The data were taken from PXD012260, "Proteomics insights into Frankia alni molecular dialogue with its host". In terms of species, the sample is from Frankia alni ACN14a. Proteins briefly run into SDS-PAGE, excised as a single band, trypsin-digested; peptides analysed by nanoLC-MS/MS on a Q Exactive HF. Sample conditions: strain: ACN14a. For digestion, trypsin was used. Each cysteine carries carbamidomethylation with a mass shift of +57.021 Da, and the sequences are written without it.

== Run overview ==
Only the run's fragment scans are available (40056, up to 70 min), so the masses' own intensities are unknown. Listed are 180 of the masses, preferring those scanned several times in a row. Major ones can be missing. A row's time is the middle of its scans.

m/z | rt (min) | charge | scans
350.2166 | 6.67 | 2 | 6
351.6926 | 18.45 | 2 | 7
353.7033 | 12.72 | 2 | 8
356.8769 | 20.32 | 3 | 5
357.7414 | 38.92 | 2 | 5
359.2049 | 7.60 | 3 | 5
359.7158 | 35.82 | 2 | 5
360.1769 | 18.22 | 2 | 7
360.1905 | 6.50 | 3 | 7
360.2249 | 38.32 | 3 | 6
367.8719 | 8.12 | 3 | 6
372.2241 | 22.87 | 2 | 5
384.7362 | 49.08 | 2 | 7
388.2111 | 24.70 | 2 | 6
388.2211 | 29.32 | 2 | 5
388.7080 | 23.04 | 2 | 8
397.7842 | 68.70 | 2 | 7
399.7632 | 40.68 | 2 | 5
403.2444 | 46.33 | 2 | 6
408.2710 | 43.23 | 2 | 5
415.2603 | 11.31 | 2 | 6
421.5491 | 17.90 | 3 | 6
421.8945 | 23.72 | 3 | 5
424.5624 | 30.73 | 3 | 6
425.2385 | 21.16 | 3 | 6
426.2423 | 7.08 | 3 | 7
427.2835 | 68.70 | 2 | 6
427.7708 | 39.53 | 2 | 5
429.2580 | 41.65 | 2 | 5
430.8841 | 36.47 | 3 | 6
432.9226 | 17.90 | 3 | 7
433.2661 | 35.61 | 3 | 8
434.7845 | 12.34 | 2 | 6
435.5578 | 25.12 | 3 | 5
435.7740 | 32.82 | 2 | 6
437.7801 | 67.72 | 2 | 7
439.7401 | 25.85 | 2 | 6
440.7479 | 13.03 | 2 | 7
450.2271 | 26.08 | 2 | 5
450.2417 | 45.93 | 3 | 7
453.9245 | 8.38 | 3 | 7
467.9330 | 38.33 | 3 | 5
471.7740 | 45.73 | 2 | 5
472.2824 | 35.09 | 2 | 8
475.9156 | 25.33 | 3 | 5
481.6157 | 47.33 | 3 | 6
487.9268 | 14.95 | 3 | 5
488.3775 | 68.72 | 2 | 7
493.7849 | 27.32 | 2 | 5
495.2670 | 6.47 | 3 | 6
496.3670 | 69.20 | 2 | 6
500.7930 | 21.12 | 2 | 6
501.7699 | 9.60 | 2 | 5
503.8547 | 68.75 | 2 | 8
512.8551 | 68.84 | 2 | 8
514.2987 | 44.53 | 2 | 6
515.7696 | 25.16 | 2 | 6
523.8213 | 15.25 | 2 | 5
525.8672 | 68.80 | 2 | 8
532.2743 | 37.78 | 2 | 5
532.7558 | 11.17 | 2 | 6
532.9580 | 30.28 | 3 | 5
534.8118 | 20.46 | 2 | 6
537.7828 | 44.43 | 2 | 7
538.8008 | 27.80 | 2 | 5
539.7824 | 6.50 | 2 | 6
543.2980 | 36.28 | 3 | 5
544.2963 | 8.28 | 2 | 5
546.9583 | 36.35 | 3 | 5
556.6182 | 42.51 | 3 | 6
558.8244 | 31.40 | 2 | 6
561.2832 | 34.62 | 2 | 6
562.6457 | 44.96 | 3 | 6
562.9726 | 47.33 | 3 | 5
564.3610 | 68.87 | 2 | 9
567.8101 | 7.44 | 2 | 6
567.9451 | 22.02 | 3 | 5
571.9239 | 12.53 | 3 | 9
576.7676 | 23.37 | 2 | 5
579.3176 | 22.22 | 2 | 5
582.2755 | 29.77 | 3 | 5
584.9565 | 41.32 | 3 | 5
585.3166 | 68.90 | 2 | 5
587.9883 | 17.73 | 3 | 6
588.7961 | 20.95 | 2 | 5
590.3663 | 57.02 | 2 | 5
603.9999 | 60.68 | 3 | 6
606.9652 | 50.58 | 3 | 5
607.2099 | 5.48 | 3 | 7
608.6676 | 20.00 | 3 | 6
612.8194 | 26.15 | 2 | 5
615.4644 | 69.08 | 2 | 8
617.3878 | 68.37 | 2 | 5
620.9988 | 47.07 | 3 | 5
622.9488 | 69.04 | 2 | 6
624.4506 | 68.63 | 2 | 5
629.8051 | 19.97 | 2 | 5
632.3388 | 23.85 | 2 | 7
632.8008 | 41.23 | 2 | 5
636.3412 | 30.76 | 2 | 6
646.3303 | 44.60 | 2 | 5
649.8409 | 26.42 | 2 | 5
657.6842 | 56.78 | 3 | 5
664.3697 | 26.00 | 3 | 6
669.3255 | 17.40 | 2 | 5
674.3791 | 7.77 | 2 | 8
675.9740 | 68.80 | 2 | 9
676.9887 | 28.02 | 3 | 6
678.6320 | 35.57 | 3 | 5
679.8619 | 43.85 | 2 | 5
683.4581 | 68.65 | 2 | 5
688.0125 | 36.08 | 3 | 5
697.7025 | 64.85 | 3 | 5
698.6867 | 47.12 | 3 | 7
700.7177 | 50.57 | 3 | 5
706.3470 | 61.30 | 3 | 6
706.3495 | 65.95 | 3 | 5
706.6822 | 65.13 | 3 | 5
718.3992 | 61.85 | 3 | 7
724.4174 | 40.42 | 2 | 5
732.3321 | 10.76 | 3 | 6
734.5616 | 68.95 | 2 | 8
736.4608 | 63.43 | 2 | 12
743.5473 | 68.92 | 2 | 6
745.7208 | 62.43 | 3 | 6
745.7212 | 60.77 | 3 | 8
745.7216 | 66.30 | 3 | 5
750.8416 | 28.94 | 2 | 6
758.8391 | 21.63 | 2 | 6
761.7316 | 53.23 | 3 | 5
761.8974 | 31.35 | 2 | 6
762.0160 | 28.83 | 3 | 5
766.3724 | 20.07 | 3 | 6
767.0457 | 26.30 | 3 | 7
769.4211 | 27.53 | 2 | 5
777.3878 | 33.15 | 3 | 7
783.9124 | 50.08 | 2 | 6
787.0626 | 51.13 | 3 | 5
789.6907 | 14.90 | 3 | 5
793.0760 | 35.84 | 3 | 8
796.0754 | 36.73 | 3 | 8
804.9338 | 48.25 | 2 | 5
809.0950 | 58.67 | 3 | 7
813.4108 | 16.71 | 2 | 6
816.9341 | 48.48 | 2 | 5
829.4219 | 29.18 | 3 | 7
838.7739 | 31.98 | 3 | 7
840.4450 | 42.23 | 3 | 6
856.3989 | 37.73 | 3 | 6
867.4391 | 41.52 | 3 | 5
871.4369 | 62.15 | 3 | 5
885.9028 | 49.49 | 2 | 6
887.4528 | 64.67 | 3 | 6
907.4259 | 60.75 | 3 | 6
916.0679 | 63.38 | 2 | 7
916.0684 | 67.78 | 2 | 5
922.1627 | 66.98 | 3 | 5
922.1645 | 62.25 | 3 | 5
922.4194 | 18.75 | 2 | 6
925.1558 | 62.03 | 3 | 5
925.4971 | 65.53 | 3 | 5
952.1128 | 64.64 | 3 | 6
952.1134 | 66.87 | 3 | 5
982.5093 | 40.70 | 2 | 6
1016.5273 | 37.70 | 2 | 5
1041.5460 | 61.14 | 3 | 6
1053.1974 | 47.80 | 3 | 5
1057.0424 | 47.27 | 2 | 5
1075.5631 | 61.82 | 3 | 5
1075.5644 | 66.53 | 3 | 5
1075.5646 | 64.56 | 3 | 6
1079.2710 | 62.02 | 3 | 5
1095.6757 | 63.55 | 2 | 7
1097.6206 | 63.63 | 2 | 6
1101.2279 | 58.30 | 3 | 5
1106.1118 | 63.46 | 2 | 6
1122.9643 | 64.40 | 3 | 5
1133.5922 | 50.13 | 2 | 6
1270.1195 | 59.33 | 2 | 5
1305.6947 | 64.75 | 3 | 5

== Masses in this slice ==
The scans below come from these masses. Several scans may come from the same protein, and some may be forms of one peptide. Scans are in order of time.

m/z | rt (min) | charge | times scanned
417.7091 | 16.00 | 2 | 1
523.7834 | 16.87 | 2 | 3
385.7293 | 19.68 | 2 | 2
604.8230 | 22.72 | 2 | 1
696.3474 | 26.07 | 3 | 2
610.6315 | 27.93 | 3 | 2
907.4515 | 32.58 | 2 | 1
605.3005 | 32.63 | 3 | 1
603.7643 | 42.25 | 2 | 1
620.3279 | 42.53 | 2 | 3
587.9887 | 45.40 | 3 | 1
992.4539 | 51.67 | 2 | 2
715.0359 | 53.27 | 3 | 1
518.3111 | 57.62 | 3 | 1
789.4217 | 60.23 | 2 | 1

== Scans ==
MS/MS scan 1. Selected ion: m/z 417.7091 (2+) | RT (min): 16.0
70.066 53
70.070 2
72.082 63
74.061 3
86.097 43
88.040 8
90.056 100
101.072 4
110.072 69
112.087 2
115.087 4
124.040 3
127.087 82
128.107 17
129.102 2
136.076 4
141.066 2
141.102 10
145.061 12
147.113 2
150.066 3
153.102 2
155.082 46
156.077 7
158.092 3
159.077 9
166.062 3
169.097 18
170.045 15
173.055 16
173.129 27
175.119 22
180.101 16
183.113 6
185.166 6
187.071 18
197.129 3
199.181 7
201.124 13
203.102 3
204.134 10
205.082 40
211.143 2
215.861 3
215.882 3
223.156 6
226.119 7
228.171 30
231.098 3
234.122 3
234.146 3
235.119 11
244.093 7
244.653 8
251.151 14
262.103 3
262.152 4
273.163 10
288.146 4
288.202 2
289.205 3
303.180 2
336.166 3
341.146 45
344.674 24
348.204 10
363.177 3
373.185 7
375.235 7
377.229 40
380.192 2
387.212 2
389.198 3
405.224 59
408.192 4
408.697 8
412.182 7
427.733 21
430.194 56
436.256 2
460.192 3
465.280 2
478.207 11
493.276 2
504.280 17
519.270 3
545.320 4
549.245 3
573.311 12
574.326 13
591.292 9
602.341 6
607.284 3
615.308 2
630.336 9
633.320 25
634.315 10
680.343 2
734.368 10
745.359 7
Peptide call: GPLHPAGDA [very strong]
Annotated peaks:
ion	m/z
y1	90.056
a2	127.087
immonium H	110.072
b4	405.224
y5	430.194
immonium P	70.066
b2	155.082
internal PAGD	341.146
immonium L/I	86.097
a4	377.229
y2	205.082
y2-H2O	187.071
internal PA	169.097
internal GD	173.055
internal LH	251.151
b6	573.311
internal GD-CO	145.061
internal HP	235.119
internal PA-CO	141.102
internal PLH	348.204
b7	630.336
immonium D	88.040
b8	745.359
internal PAG	226.119
y5-H2O	412.182
b8++	373.185
y3-H2O	244.093
internal LH-CO	223.156
a7	602.341
a6	545.320
y8++	389.198
y6-H2O	549.245
y3	262.103
internal HPAG	363.177
y8-H2O++	380.192
internal PL	211.143
b4-H2O	387.212
y7	680.343

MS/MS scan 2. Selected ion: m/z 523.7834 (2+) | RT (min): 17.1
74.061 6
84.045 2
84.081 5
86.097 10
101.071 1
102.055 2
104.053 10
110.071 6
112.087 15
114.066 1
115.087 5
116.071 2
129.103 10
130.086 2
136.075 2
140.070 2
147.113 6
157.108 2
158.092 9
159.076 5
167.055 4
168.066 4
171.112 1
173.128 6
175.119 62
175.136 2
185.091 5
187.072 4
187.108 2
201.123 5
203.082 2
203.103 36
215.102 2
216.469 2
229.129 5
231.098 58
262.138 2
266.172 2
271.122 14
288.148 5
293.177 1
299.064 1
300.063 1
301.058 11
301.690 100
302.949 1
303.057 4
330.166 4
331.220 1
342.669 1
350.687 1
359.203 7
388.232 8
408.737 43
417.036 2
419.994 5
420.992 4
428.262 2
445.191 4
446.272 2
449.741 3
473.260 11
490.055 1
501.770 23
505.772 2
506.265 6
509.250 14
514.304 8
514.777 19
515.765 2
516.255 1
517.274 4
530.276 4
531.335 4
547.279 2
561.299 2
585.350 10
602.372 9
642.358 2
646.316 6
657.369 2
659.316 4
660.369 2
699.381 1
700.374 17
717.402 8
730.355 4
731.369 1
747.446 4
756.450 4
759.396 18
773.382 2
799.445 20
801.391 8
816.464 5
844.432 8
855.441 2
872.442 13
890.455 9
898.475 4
Peptide call: TEVDASLRR [very strong]
Annotated peaks:
ion	m/z
y5++	301.690
y1	175.119
b2	231.098
y7++	408.737
a2	203.103
y7-NH3	799.445
precursor-H2O++	514.777
y6-NH3	700.374
immonium R-NH3	112.087
b8	872.442
y8++	473.260
y5-NH3	585.350
immonium L/I	86.097
y1-NH3	158.092
y5	602.372
y6	717.402
y4-NH3	514.304
y6++	359.203
internal SL-CO	173.128
a1	74.061
internal AS	159.076
y7	816.464
internal SL	201.123
b4	445.191
y4	531.335
internal DA	187.072
b3	330.166
internal ASLR	428.262
internal VD	215.102
y4++	266.172
immonium E-H2O	84.045
immonium E	102.055
y1-H2O	157.108
internal VD-CO	187.108
y6-H2O	699.381
y6-NH3++	350.687
y2	331.220
y5-NH3++	293.177
Probable co-eluting peptide: MRIEEAAAR (2+), giving b2 288.148, y4 388.232, y5 517.274, b4 530.276, y6 646.316, b5 659.316, b6 730.355, y7 759.396, b7 801.391

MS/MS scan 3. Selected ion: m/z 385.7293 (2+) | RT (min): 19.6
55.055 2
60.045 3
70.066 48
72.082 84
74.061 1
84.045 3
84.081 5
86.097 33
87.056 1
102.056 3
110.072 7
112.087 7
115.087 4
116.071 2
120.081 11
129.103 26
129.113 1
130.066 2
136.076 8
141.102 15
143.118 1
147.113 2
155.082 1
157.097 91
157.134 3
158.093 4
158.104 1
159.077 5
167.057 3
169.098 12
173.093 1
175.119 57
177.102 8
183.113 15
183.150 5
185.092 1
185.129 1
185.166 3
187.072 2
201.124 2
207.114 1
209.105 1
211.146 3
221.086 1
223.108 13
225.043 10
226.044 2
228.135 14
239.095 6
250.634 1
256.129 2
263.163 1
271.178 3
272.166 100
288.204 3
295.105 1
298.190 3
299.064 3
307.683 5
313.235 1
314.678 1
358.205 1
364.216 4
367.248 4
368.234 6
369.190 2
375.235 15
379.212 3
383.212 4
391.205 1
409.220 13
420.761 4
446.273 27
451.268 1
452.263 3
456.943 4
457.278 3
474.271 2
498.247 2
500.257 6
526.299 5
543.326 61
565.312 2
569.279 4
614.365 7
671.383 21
Peptide call: VGAPASIR [very strong]
Annotated peaks:
ion	m/z
y5++	272.166
b2	157.097
immonium V	72.082
y5	543.326
y1	175.119
immonium P	70.066
immonium L/I	86.097
y4	446.273
a2	129.103
y7	671.383
y3	375.235
internal SI-H2O	183.113
internal AP-CO	141.102
b3	228.135
internal AP	169.098
immonium R-NH3	112.087
y6	614.365
y5-NH3	526.299
internal AS	159.077
y6++	307.683
y1-NH3	158.093
y2	288.204
immonium S	60.045
y2-NH3	271.178
internal SI	201.124
internal PAS	256.129
y5-H2O++	263.163
y3-NH3	358.205
immonium R	129.113

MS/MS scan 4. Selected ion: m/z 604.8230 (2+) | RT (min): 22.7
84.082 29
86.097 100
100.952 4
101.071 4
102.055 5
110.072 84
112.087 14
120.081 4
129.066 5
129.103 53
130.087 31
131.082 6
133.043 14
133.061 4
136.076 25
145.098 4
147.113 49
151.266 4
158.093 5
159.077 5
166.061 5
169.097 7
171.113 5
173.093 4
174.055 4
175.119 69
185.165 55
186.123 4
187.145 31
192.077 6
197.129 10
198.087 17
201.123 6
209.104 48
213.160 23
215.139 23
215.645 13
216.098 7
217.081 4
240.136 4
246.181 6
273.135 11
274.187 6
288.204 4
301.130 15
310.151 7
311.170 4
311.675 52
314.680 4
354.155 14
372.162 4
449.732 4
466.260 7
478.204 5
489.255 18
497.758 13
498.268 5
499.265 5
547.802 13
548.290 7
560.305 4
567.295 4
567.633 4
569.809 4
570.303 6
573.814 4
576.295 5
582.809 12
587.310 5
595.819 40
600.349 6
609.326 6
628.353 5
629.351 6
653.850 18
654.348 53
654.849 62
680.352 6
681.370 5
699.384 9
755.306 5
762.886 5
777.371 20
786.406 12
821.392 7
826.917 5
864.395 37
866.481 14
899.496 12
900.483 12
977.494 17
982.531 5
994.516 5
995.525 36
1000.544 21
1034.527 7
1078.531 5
Peptide call: AHTLSPQALDR [moderate]; alternatively LTISGDRYAGR [very weak]
Annotated peaks for the first candidate:
ion	m/z
immonium L/I	86.097
immonium H	110.072
y1	175.119
b2	209.104
precursor-H2O++	595.819
y9	1000.544
immonium R-NH3	112.087
y8	899.496
y7	786.406
y6	699.384
b3	310.151
b10	1034.527
y6-H2O	681.370
y1-NH3	158.093
y9-H2O	982.531
y10-H2O++	560.305
immonium Q	101.071

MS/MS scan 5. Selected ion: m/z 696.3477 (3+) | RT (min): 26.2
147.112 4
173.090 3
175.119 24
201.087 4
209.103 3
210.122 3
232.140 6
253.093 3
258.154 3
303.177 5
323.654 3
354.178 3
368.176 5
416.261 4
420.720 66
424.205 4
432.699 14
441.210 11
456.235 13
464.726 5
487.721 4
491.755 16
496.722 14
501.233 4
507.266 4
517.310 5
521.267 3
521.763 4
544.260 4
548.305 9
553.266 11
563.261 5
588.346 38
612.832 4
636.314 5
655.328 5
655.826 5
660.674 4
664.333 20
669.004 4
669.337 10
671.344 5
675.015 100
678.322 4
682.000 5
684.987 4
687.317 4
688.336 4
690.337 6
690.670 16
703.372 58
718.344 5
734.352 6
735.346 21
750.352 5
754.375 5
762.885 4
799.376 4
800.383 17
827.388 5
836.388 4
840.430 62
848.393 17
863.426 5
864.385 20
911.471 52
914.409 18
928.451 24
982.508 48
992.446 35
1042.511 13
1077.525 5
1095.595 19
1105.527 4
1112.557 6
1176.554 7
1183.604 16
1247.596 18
Peptide call: TRASM[Oxidation]TAEQLAAHDATLQR [very strong]
Annotated peaks:
ion	m/z
precursor-CH4SO+++	675.015
y7++	420.720
y7	840.430
y6	703.372
y8	911.471
y9	982.508
y5	588.346
b9	992.446
b9-CH4SO	928.451
y1	175.119
b7	735.346
b8	864.385
y10	1095.595
b12	1247.596
b12-CH4SO	1183.604
precursor-NH3+++	690.670
y9++	491.755
b8++	432.699
b9++	496.722
y8++	456.235
b10++	553.266
y10++	548.305
b11	1176.554
precursor-H2O+++	690.337
b7++	368.176
y2	303.177
b7-CH4SO	671.344
b16-H2O++	827.388
b5	563.261
y4	517.310
y14-NH3++	754.375
b14++	750.352
b16++	836.388
b9-H2O++	487.721
b10-H2O++	544.260
b10	1105.527
y3	416.261
y14++	762.885
internal AE	201.087
internal AH	209.103
b2	258.154
internal TA	173.090
b6-H2O++	323.654
internal HD	253.093

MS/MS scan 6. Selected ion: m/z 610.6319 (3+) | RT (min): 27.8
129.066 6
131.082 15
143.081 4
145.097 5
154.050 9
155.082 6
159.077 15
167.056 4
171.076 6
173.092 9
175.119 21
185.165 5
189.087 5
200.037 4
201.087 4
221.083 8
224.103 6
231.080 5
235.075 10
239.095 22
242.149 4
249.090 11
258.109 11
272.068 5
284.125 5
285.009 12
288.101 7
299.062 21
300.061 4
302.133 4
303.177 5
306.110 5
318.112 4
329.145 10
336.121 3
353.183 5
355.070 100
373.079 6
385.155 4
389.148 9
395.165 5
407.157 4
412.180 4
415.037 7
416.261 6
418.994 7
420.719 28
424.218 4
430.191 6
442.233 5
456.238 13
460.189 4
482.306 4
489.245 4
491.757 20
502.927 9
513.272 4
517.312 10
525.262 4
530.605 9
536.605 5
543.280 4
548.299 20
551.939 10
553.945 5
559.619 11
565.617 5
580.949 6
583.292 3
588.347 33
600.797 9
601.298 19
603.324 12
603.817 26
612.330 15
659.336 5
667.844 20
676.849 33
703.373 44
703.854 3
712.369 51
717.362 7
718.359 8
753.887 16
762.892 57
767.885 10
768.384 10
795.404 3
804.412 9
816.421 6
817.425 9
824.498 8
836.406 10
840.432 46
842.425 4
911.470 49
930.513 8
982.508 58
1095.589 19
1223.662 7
Relative to scan 5, this peptide measures about 257.15 Da lighter. The peaks in common include scan 5's y7++, y8, y8++, y9, y9++, y10, y10++ and y14++. Moved by the same mass: scan 5's b5 to 306.110 (b3 here).
Peptide call: ASM[Oxidation]TAEQLAAHDATLQR [very strong]
Annotated peaks:
ion	m/z
y9	982.508
y14++	762.892
y13++	712.369
y8	911.470
y7	840.432
y6	703.373
y5	588.347
y12++	676.849
y7++	420.719
y11-NH3++	603.817
y1	175.119
y10++	548.299
y12-H2O++	667.844
y9++	491.757
y10	1095.589
y14-H2O++	753.887
y11++	612.330
b2	159.077
a2	131.082
y8++	456.238
y11-H2O++	603.324
internal M[Oxidation]T	249.090
internal EQ	258.109
y4	517.312
internal AEQ	329.145
y15++	836.406
internal SM[Oxidation]	235.075
internal TA	173.092
b4-H2O	389.148
y15-CH4SO++	804.412
b3-H2O	288.101
internal TAEQ	430.191
internal TA-H2O	155.082
y3	416.261
b3	306.110
internal AAHD	395.165
internal TAE-H2O	284.125
y2	303.177
internal AEQL	442.233
internal TA-CO	145.097
internal M[Oxidation]T-H2O	231.080
internal SM[Oxidation]T-H2O	318.112
internal AE	201.087
b4	407.157
b5-H2O	460.189
internal AA	143.081
internal TAE	302.133
internal QL	242.149
y13-NH3++	703.854
internal SM[Oxidation]T	336.121

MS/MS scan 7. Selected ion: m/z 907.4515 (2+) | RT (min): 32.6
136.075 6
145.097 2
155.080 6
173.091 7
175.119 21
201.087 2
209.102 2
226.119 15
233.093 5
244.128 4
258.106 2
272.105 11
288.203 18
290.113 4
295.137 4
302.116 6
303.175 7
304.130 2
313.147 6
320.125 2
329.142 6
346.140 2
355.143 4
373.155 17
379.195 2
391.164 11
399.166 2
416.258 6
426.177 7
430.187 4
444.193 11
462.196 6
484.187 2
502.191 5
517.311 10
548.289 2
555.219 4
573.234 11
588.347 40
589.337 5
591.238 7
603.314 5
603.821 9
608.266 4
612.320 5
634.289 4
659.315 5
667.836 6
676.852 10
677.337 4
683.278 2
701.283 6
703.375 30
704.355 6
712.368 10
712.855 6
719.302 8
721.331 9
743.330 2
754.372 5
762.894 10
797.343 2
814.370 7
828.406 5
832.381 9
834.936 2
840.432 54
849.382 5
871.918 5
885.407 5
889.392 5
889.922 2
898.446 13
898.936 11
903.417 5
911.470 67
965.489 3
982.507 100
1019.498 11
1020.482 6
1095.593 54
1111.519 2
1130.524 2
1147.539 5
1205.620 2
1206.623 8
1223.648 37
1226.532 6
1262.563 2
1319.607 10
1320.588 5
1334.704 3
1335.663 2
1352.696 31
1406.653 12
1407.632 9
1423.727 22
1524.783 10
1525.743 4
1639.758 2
Compared with scan 6, this peptide measures about 15.99 Da lighter. Shared peaks include that scan's y8, y9, y10, y10++, y11++, y12++, y13++ and y14++. Moved by the same mass, divided by the ion's charge: scan 6's b4 to 391.164, y15++ to 828.406.
Peptide call: ASMTAEQLAAHDATLQR [strong]
Annotated peaks:
ion	m/z
y9	982.507
y8	911.470
y10	1095.593
y7	840.432
y5	588.347
y11	1223.648
y12	1352.696
y6	703.375
y13	1423.727
y1	175.119
b4-H2O	373.155
precursor-H2O++	898.446
precursor-NH3++	898.936
b5-H2O	444.193
b4	391.164
b3-H2O	272.105
b6-H2O	573.234
y14++	762.894
y13++	712.368
y4	517.311
y12++	676.852
y14	1524.783
b8	832.381
y11-NH3++	603.821
y11-NH3	1206.623
b7	719.302
b8-H2O	814.370
internal TA	173.091
y2	303.175
b6	591.238
b7-H2O	701.283
b12	1226.532
b5	462.196
internal TA-H2O	155.080
internal AEQ	329.142
y12-H2O++	667.836
y3	416.258
internal SMT-H2O	302.116
y15++	828.406
internal MT	233.093
y14-NH3++	754.372
y16++	871.918
b9	903.417
y11++	612.320
y11-H2O++	603.314
b9-H2O	885.407
b3	290.113
y12-H2O	1334.704
y9-NH3	965.489
y11-H2O	1205.620
internal EQ	258.106
y12-NH3	1335.663
internal AE	201.087
b11	1111.519
internal TA-CO	145.097
y10++	548.289
internal SMT	320.125
b16	1639.758
internal MTA	304.130
internal AH	209.102

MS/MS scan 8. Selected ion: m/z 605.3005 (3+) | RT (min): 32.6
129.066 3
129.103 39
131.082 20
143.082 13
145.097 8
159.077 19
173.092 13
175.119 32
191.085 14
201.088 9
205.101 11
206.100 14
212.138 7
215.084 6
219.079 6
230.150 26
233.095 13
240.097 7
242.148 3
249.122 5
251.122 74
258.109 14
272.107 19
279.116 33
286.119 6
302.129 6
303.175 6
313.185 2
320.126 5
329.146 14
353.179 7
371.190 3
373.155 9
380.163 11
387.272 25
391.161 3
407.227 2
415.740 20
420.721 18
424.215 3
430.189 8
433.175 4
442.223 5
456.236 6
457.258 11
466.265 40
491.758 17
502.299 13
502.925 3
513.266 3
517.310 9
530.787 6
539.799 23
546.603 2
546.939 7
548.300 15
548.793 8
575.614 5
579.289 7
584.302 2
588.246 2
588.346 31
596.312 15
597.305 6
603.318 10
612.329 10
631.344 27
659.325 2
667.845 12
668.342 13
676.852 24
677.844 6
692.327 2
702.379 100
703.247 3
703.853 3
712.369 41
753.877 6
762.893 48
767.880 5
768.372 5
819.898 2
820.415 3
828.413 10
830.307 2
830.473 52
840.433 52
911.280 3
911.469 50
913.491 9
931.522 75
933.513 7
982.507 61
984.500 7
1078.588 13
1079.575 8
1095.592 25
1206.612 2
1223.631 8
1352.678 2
Same neutral mass as scan 7, at another charge and at about the same time. Recurring here: scan 7's y9, y10, y10++, y11++, y12++, y13++, y14++ and y15++.
Peptide call: ASMTAEQLAAHDATLQR [very strong]
Annotated peaks:
ion	m/z
y9	982.507
y7	840.433
y8	911.469
y14++	762.893
y13++	712.369
y1	175.119
y5	588.346
y10	1095.592
y12++	676.852
a2	131.082
b2	159.077
b3-H2O	272.107
y7++	420.721
y9++	491.758
y10++	548.300
internal AEQ	329.146
y12-NH3++	668.342
y12-H2O++	667.845
y15++	828.413
y11-H2O++	603.318
y11++	612.329
b4-H2O	373.155
y4	517.310
y8++	456.236
y2	303.175
internal SMT	320.126
internal MTAE	433.175
y13-NH3++	703.853
internal EQL	371.190
b4	391.161
internal QLA	313.185
y15-NH3++	819.898
Probable co-eluting peptide: MFTKAEDVLR (2+), giving b2 279.116, b3 380.163, y3 387.272, y4 502.299, y5 631.344, y6 702.379, y7 830.473, y8 931.522, y9 1078.588

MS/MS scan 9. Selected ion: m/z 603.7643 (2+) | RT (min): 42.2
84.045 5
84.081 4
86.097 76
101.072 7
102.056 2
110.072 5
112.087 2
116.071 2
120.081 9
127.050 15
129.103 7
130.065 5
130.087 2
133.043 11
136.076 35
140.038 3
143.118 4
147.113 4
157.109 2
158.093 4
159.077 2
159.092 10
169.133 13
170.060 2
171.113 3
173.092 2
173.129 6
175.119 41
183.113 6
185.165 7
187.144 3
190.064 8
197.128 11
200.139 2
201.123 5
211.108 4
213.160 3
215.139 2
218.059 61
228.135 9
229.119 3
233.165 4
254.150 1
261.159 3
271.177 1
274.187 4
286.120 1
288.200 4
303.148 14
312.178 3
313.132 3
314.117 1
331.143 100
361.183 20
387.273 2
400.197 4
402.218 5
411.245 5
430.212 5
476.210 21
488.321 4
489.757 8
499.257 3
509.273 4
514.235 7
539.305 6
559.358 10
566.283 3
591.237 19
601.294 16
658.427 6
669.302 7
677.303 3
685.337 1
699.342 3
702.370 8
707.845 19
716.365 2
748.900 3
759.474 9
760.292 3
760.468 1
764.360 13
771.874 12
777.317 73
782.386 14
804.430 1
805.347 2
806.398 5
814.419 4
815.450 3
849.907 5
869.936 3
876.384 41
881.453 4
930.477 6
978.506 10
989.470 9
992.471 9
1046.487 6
Peptide call: CGLVWDDADR [very strong]
Annotated peaks:
ion	m/z
b3	331.143
immonium L/I	86.097
y6	777.317
b2	218.059
y7	876.384
y1	175.119
y4	476.210
y3	361.183
y5	591.237
a3	303.148
a1	133.043
immonium W	159.092
y8	989.470
a2	190.064
internal LV-CO	185.165
y9	1046.487
b4	430.212
a4	402.218
internal GL-CO	143.118
y1-NH3	158.093
b3-H2O	313.132
internal LV	213.160
y6-NH3	760.292
internal GL	171.113
y1-H2O	157.109
immonium R-NH3	112.087
Probable co-eluting peptide: RLDTDYIDLYQVHR (3+), giving y2 312.178, y3 411.245, y4 539.305, b5 601.294, y5 702.370, b6 764.360, y6 815.450, y7 930.477, b8 992.471

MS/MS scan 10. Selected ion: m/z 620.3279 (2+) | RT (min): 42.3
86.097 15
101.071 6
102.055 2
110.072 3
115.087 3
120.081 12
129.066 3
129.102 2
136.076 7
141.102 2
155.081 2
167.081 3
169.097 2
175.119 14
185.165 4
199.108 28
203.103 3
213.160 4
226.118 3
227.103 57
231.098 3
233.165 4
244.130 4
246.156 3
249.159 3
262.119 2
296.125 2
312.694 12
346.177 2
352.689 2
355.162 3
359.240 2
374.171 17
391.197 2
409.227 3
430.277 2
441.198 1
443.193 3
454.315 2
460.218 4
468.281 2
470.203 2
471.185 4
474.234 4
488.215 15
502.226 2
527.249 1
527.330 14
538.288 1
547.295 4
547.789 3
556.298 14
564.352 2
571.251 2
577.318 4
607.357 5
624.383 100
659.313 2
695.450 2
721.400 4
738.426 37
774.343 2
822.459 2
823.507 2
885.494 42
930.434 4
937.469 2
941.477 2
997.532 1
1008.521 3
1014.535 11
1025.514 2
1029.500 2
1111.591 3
Peptide call: GAPEFNPPALAR [very strong]
Annotated peaks:
ion	m/z
y6	624.383
internal PE	227.103
y8	885.494
y7	738.426
internal PE-CO	199.108
internal PEF	374.171
internal PEFN	488.215
immonium L/I	86.097
y10++	556.298
y1	175.119
y5	527.330
y6++	312.694
immonium F	120.081
y9	1014.535
a2	101.071
y6-NH3	607.357
y7-NH3	721.400
a5	474.234
y10-H2O++	547.295
b4	355.162
b3	226.118
y10	1111.591
y10-NH3++	547.789
b2	129.066
y2	246.156
immonium E	102.055
y3	359.240
internal AP	169.097
internal FN	262.119
b5	502.226
internal AP-CO	141.102
y4	430.277

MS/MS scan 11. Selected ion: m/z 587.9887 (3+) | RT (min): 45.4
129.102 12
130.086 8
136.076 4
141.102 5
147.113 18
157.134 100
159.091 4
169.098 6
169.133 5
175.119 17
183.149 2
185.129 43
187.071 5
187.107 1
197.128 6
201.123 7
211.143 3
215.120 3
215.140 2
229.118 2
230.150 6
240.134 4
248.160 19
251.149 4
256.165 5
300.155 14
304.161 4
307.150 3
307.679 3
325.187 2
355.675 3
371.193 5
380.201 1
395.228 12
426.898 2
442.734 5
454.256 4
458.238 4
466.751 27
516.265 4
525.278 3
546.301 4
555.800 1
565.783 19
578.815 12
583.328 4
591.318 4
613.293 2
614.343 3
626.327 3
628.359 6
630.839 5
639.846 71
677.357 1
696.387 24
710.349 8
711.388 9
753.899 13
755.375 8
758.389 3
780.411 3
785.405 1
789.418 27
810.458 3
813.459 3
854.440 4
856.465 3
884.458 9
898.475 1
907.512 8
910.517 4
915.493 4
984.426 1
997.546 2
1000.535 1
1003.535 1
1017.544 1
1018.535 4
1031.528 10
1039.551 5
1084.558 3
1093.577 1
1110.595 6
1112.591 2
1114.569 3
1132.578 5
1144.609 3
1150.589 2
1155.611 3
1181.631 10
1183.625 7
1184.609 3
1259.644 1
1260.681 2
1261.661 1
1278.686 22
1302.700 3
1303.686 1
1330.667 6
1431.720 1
Peptide call: ALADLPAAERPYVFTK [very strong]
Annotated peaks:
ion	m/z
a2	157.134
y11++	639.846
b2	185.129
y14++	789.418
y12++	696.387
y11	1278.686
y2	248.160
y1	147.113
internal LAD	300.155
y13++	753.899
y3	395.228
y1-H2O	129.102
y10	1181.631
y1-NH3	130.086
internal DL-CO	201.123
y9	1110.595
internal PA	169.098
y2-H2O	230.150
b4	371.193
y8	1039.551
internal PA-CO	141.102
b3	256.165
y11-H2O++	630.839
internal AD	187.071
immonium Y	136.076
y10++	591.318
internal PAA	240.134
y7	910.517
b12-NH3++	626.327
internal PAAER	525.278
y14-H2O++	780.411
internal LP	211.143
internal LP-CO	183.149
y11-H2O	1260.681
internal DL	229.118
y9++	555.800
y9-NH3	1093.577
y11-NH3	1261.661
Probable co-eluting peptide: HLFDLEVPVQATHVR (3+), giving y1 175.119, b2 251.149, y5 583.328, y6 711.388, b6 755.375, y7 810.458, b7 854.440, y8 907.512

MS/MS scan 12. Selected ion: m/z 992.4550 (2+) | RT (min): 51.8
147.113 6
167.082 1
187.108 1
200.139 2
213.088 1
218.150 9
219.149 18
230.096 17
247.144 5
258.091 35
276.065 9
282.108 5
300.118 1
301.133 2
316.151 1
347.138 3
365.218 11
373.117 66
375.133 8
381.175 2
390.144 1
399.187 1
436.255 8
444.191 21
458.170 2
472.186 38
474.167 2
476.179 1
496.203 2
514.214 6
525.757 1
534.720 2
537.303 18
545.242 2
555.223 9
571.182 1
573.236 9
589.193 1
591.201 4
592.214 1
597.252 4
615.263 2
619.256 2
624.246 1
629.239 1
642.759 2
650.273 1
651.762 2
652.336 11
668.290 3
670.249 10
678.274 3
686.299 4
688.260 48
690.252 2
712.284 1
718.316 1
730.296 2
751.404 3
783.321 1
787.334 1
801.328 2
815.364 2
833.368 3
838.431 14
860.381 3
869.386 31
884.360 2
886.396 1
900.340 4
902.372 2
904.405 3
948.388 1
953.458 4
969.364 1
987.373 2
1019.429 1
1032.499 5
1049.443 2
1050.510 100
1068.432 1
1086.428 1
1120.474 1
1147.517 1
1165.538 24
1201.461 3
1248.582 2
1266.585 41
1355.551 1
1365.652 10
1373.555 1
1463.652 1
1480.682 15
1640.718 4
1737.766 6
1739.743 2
Peptide call: FVPCDVTDPDSVDTAFAK [very strong]
Annotated peaks:
ion	m/z
y10	1050.510
internal PCD	373.117
internal PCDVTD	688.260
y12	1266.585
internal VPCD	472.186
internal PC	258.091
y16++	869.386
y11	1165.538
a2	219.149
y5	537.303
internal PC-CO	230.096
y14	1480.682
y8	838.431
y6	652.336
y3	365.218
y13	1365.652
internal PCDVT	573.236
internal CD	276.065
y2	218.150
internal CDV	375.133
y4	436.255
internal PDSVD	514.214
y16	1737.766
y1	147.113
internal PDS-H2O	282.108
b2	247.144
y10-H2O	1032.499
y9	953.458
y15	1640.718
y7	751.404
y16-H2O++	860.381
b5	619.256
internal PDSVDT	615.263
y12-H2O	1248.582
y2-H2O	200.139
internal PDSV	399.187
b6	718.316
y11-H2O	1147.517
internal DP	213.088
internal CDVT	476.179
y10++	525.757
internal DVT	316.151
y14-NH3	1463.652
internal PDS	300.118
internal SV	187.108

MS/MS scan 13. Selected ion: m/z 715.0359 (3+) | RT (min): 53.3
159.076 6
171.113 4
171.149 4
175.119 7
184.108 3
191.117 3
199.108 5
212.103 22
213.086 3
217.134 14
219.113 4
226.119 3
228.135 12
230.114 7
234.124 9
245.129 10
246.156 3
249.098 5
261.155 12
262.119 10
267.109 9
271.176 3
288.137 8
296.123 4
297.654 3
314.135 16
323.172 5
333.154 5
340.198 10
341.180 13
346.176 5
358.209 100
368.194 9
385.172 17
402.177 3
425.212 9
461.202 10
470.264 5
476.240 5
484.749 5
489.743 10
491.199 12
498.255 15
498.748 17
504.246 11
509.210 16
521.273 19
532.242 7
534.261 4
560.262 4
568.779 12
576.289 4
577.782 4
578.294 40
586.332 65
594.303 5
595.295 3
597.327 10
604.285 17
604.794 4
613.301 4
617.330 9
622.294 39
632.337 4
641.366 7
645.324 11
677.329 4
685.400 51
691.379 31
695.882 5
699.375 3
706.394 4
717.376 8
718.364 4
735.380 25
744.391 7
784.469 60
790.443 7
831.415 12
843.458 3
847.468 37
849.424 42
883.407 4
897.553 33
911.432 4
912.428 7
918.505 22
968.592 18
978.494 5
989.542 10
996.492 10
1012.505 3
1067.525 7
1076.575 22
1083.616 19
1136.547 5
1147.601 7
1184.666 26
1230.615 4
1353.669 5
Peptide call: EHGGQIINFASAAGVLGYPNK [very strong]
Annotated peaks:
ion	m/z
y3	358.209
b8	849.424
y5	578.294
b6	622.294
y8	847.468
y6	691.379
b7	735.380
y9	918.505
internal PN	212.103
y11	1076.575
y4	521.273
b6-H2O	604.285
b9++	498.748
b5	509.210
y3-NH3	341.180
b5-H2O	491.199
internal IN	228.135
y2	261.155
b8-H2O	831.415
b11-H2O++	568.779
y4-NH3	504.246
b9	996.492
internal NF	262.119
b9-H2O++	489.743
y3-H2O	340.198
y10	989.542
b2	267.109
b8++	425.212
internal NF-CO	234.124
b7++	368.194
b7-H2O	717.376
y12	1147.601
b10	1067.525
y7	790.443
internal ASA	230.114
internal AS	159.076
b2-H2O	249.098
b14	1353.669
b11-H2O	1136.547
a6	594.303
internal NFA	333.154
internal FA	219.113
b12-NH3++	604.794
internal LG	171.113
b11++	577.782
b10++	534.261
b14++	677.329
b12++	613.301
internal FA-CO	191.117
internal PN-CO	184.108
Probable co-eluting peptide: FPTDALVVPSGGLR (2+), giving y1 175.119, b2 245.129, b3 346.176, b4 461.202, b5 532.242, y6 586.332, b6 645.324, y7 685.400, b7 744.391, y8 784.469, b8 843.458, y9 897.553, y10 968.592, y11 1083.616, y12 1184.666

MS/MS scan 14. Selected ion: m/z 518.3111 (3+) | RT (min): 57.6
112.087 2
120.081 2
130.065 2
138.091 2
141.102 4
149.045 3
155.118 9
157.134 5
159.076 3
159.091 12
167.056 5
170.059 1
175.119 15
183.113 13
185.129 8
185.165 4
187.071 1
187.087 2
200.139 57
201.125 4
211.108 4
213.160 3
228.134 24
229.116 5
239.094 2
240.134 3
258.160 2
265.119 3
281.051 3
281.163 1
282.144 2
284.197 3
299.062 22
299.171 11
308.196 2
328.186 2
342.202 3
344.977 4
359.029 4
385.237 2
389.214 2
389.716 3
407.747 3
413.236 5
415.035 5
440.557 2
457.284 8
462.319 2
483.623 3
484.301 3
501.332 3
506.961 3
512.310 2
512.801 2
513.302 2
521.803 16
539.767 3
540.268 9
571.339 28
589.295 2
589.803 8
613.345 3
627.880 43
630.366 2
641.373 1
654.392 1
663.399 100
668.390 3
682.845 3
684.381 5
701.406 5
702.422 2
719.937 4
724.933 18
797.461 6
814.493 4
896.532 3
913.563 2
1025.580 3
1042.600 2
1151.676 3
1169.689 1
Peptide call: NLALVEVLAEVARR [very strong]
Annotated peaks:
ion	m/z
y12++	663.399
a2	200.139
y11++	627.880
y10++	571.339
b2	228.134
y9++	521.803
y1	175.119
b3	299.171
internal LA	185.129
y8++	457.284
y7-NH3	797.461
y6-NH3	684.381
y6	701.406
internal LA-CO	157.134
internal ALVE	413.236
y7	814.493
internal LV-CO	185.165
y13++	719.937
b2-NH3	211.108
y4-NH3	484.301
y7++	407.747
internal ALV	284.197
y8-NH3	896.532
y4	501.332
internal LV	213.160
y9-NH3	1025.580
y5-NH3	613.345
y6-H2O++	342.202
b11	1151.676
precursor-H2O+++	512.310
b3-NH3	282.144
immonium R-NH3	112.087
y5	630.366
y9-H2O++ 13C	513.302
internal VEV	328.186
y9-H2O++	512.801
y8	913.563
y9	1042.600
y12-H2O++	654.392
b3-H2O	281.163

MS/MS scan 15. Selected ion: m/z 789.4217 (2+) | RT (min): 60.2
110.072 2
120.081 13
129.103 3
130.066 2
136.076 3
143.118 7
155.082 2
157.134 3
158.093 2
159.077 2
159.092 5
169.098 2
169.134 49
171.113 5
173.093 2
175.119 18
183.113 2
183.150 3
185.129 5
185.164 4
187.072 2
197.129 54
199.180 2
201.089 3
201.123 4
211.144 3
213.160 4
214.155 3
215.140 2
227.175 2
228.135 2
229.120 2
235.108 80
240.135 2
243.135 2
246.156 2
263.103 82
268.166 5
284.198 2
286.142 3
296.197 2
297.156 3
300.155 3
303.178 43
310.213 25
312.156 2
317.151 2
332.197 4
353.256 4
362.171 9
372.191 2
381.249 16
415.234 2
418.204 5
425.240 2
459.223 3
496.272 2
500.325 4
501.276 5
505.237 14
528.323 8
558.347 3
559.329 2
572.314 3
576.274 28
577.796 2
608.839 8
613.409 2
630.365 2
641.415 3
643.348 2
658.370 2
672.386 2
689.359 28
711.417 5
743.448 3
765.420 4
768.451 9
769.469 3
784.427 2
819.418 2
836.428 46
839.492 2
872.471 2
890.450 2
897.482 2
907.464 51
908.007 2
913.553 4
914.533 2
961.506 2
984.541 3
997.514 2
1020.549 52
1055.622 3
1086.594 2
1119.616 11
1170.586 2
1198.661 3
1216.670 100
Peptide call: DFVPVLAFLASDGAR [very strong]
Annotated peaks:
ion	m/z
y12	1216.670
b2	263.103
a2	235.108
internal VP	197.129
y10	1020.549
y9	907.464
internal VP-CO	169.134
y8	836.428
y3	303.178
y6	576.274
y7	689.359
internal PVL	310.213
y1	175.119
internal PVLA	381.249
y5	505.237
immonium F	120.081
y11	1119.616
b3	362.171
y12++	608.839
internal LA	185.129
y4	418.204
internal VL-CO	185.164
internal VL	213.160
internal LAF	332.197
internal LA-CO	157.134
b4	459.223
y12-H2O	1198.661
y2	246.156
y1-NH3	158.093
internal AS	159.077
internal VPV	296.197
y13++	658.370
internal VLA	284.198

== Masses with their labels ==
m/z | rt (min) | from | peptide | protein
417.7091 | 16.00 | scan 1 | GPLHPAGDA | Aldo/keto reductase (Q0RT27)
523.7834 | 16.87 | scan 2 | TEVDASLRR | Aldo/keto reductase (Q0RT27)
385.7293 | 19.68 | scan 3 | VGAPASIR | Aldo/keto reductase (Q0RT27)
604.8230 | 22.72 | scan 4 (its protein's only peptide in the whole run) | AHTLSPQALDR (uncertain) | RDD domain-containing protein (Q0RR76), if the peptide is right (rests on one peptide)
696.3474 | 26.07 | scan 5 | TRASM[Oxidation]TAEQLAAHDATLQR | Short-chain dehydrogenase/reductase (Q0RKS0)
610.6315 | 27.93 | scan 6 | ASM[Oxidation]TAEQLAAHDATLQR | Short-chain dehydrogenase/reductase (Q0RKS0)
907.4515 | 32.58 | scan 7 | ASMTAEQLAAHDATLQR | Short-chain dehydrogenase/reductase (Q0RKS0)
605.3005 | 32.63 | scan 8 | ASMTAEQLAAHDATLQR | Short-chain dehydrogenase/reductase (Q0RKS0)
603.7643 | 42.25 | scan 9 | CGLVWDDADR | Aldo/keto reductase (Q0RT27)
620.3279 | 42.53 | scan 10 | GAPEFNPPALAR | Aldo/keto reductase (Q0RT27)
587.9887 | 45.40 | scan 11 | ALADLPAAERPYVFTK | Aldo/keto reductase (Q0RT27)
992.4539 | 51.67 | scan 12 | FVPCDVTDPDSVDTAFAK | Short-chain dehydrogenase/reductase (Q0RKS0)
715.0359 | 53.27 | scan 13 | EHGGQIINFASAAGVLGYPNK | Short-chain dehydrogenase/reductase (Q0RKS0)
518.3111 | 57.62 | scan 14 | NLALVEVLAEVARR | Aldo/keto reductase (Q0RT27)
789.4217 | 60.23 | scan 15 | DFVPVLAFLASDGAR | Short-chain dehydrogenase/reductase (Q0RKS0)

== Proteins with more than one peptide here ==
- Scans 1, 2, 3, 9, 10, 11 and 14: 7 peptides of Aldo/keto reductase (FRAAL0602, Q0RT27). These scans cover residues 63-88, 95-111, 230-255 and 318-326 of its 326 residues.
- Scans 5, 6, 7, 8, 12, 13 and 15: 5 peptides of Short-chain dehydrogenase/reductase (FRAAL3241, Q0RKS0). These scans cover residues 56-73, 128-148, 191-209 and 223-237 of its 254 residues.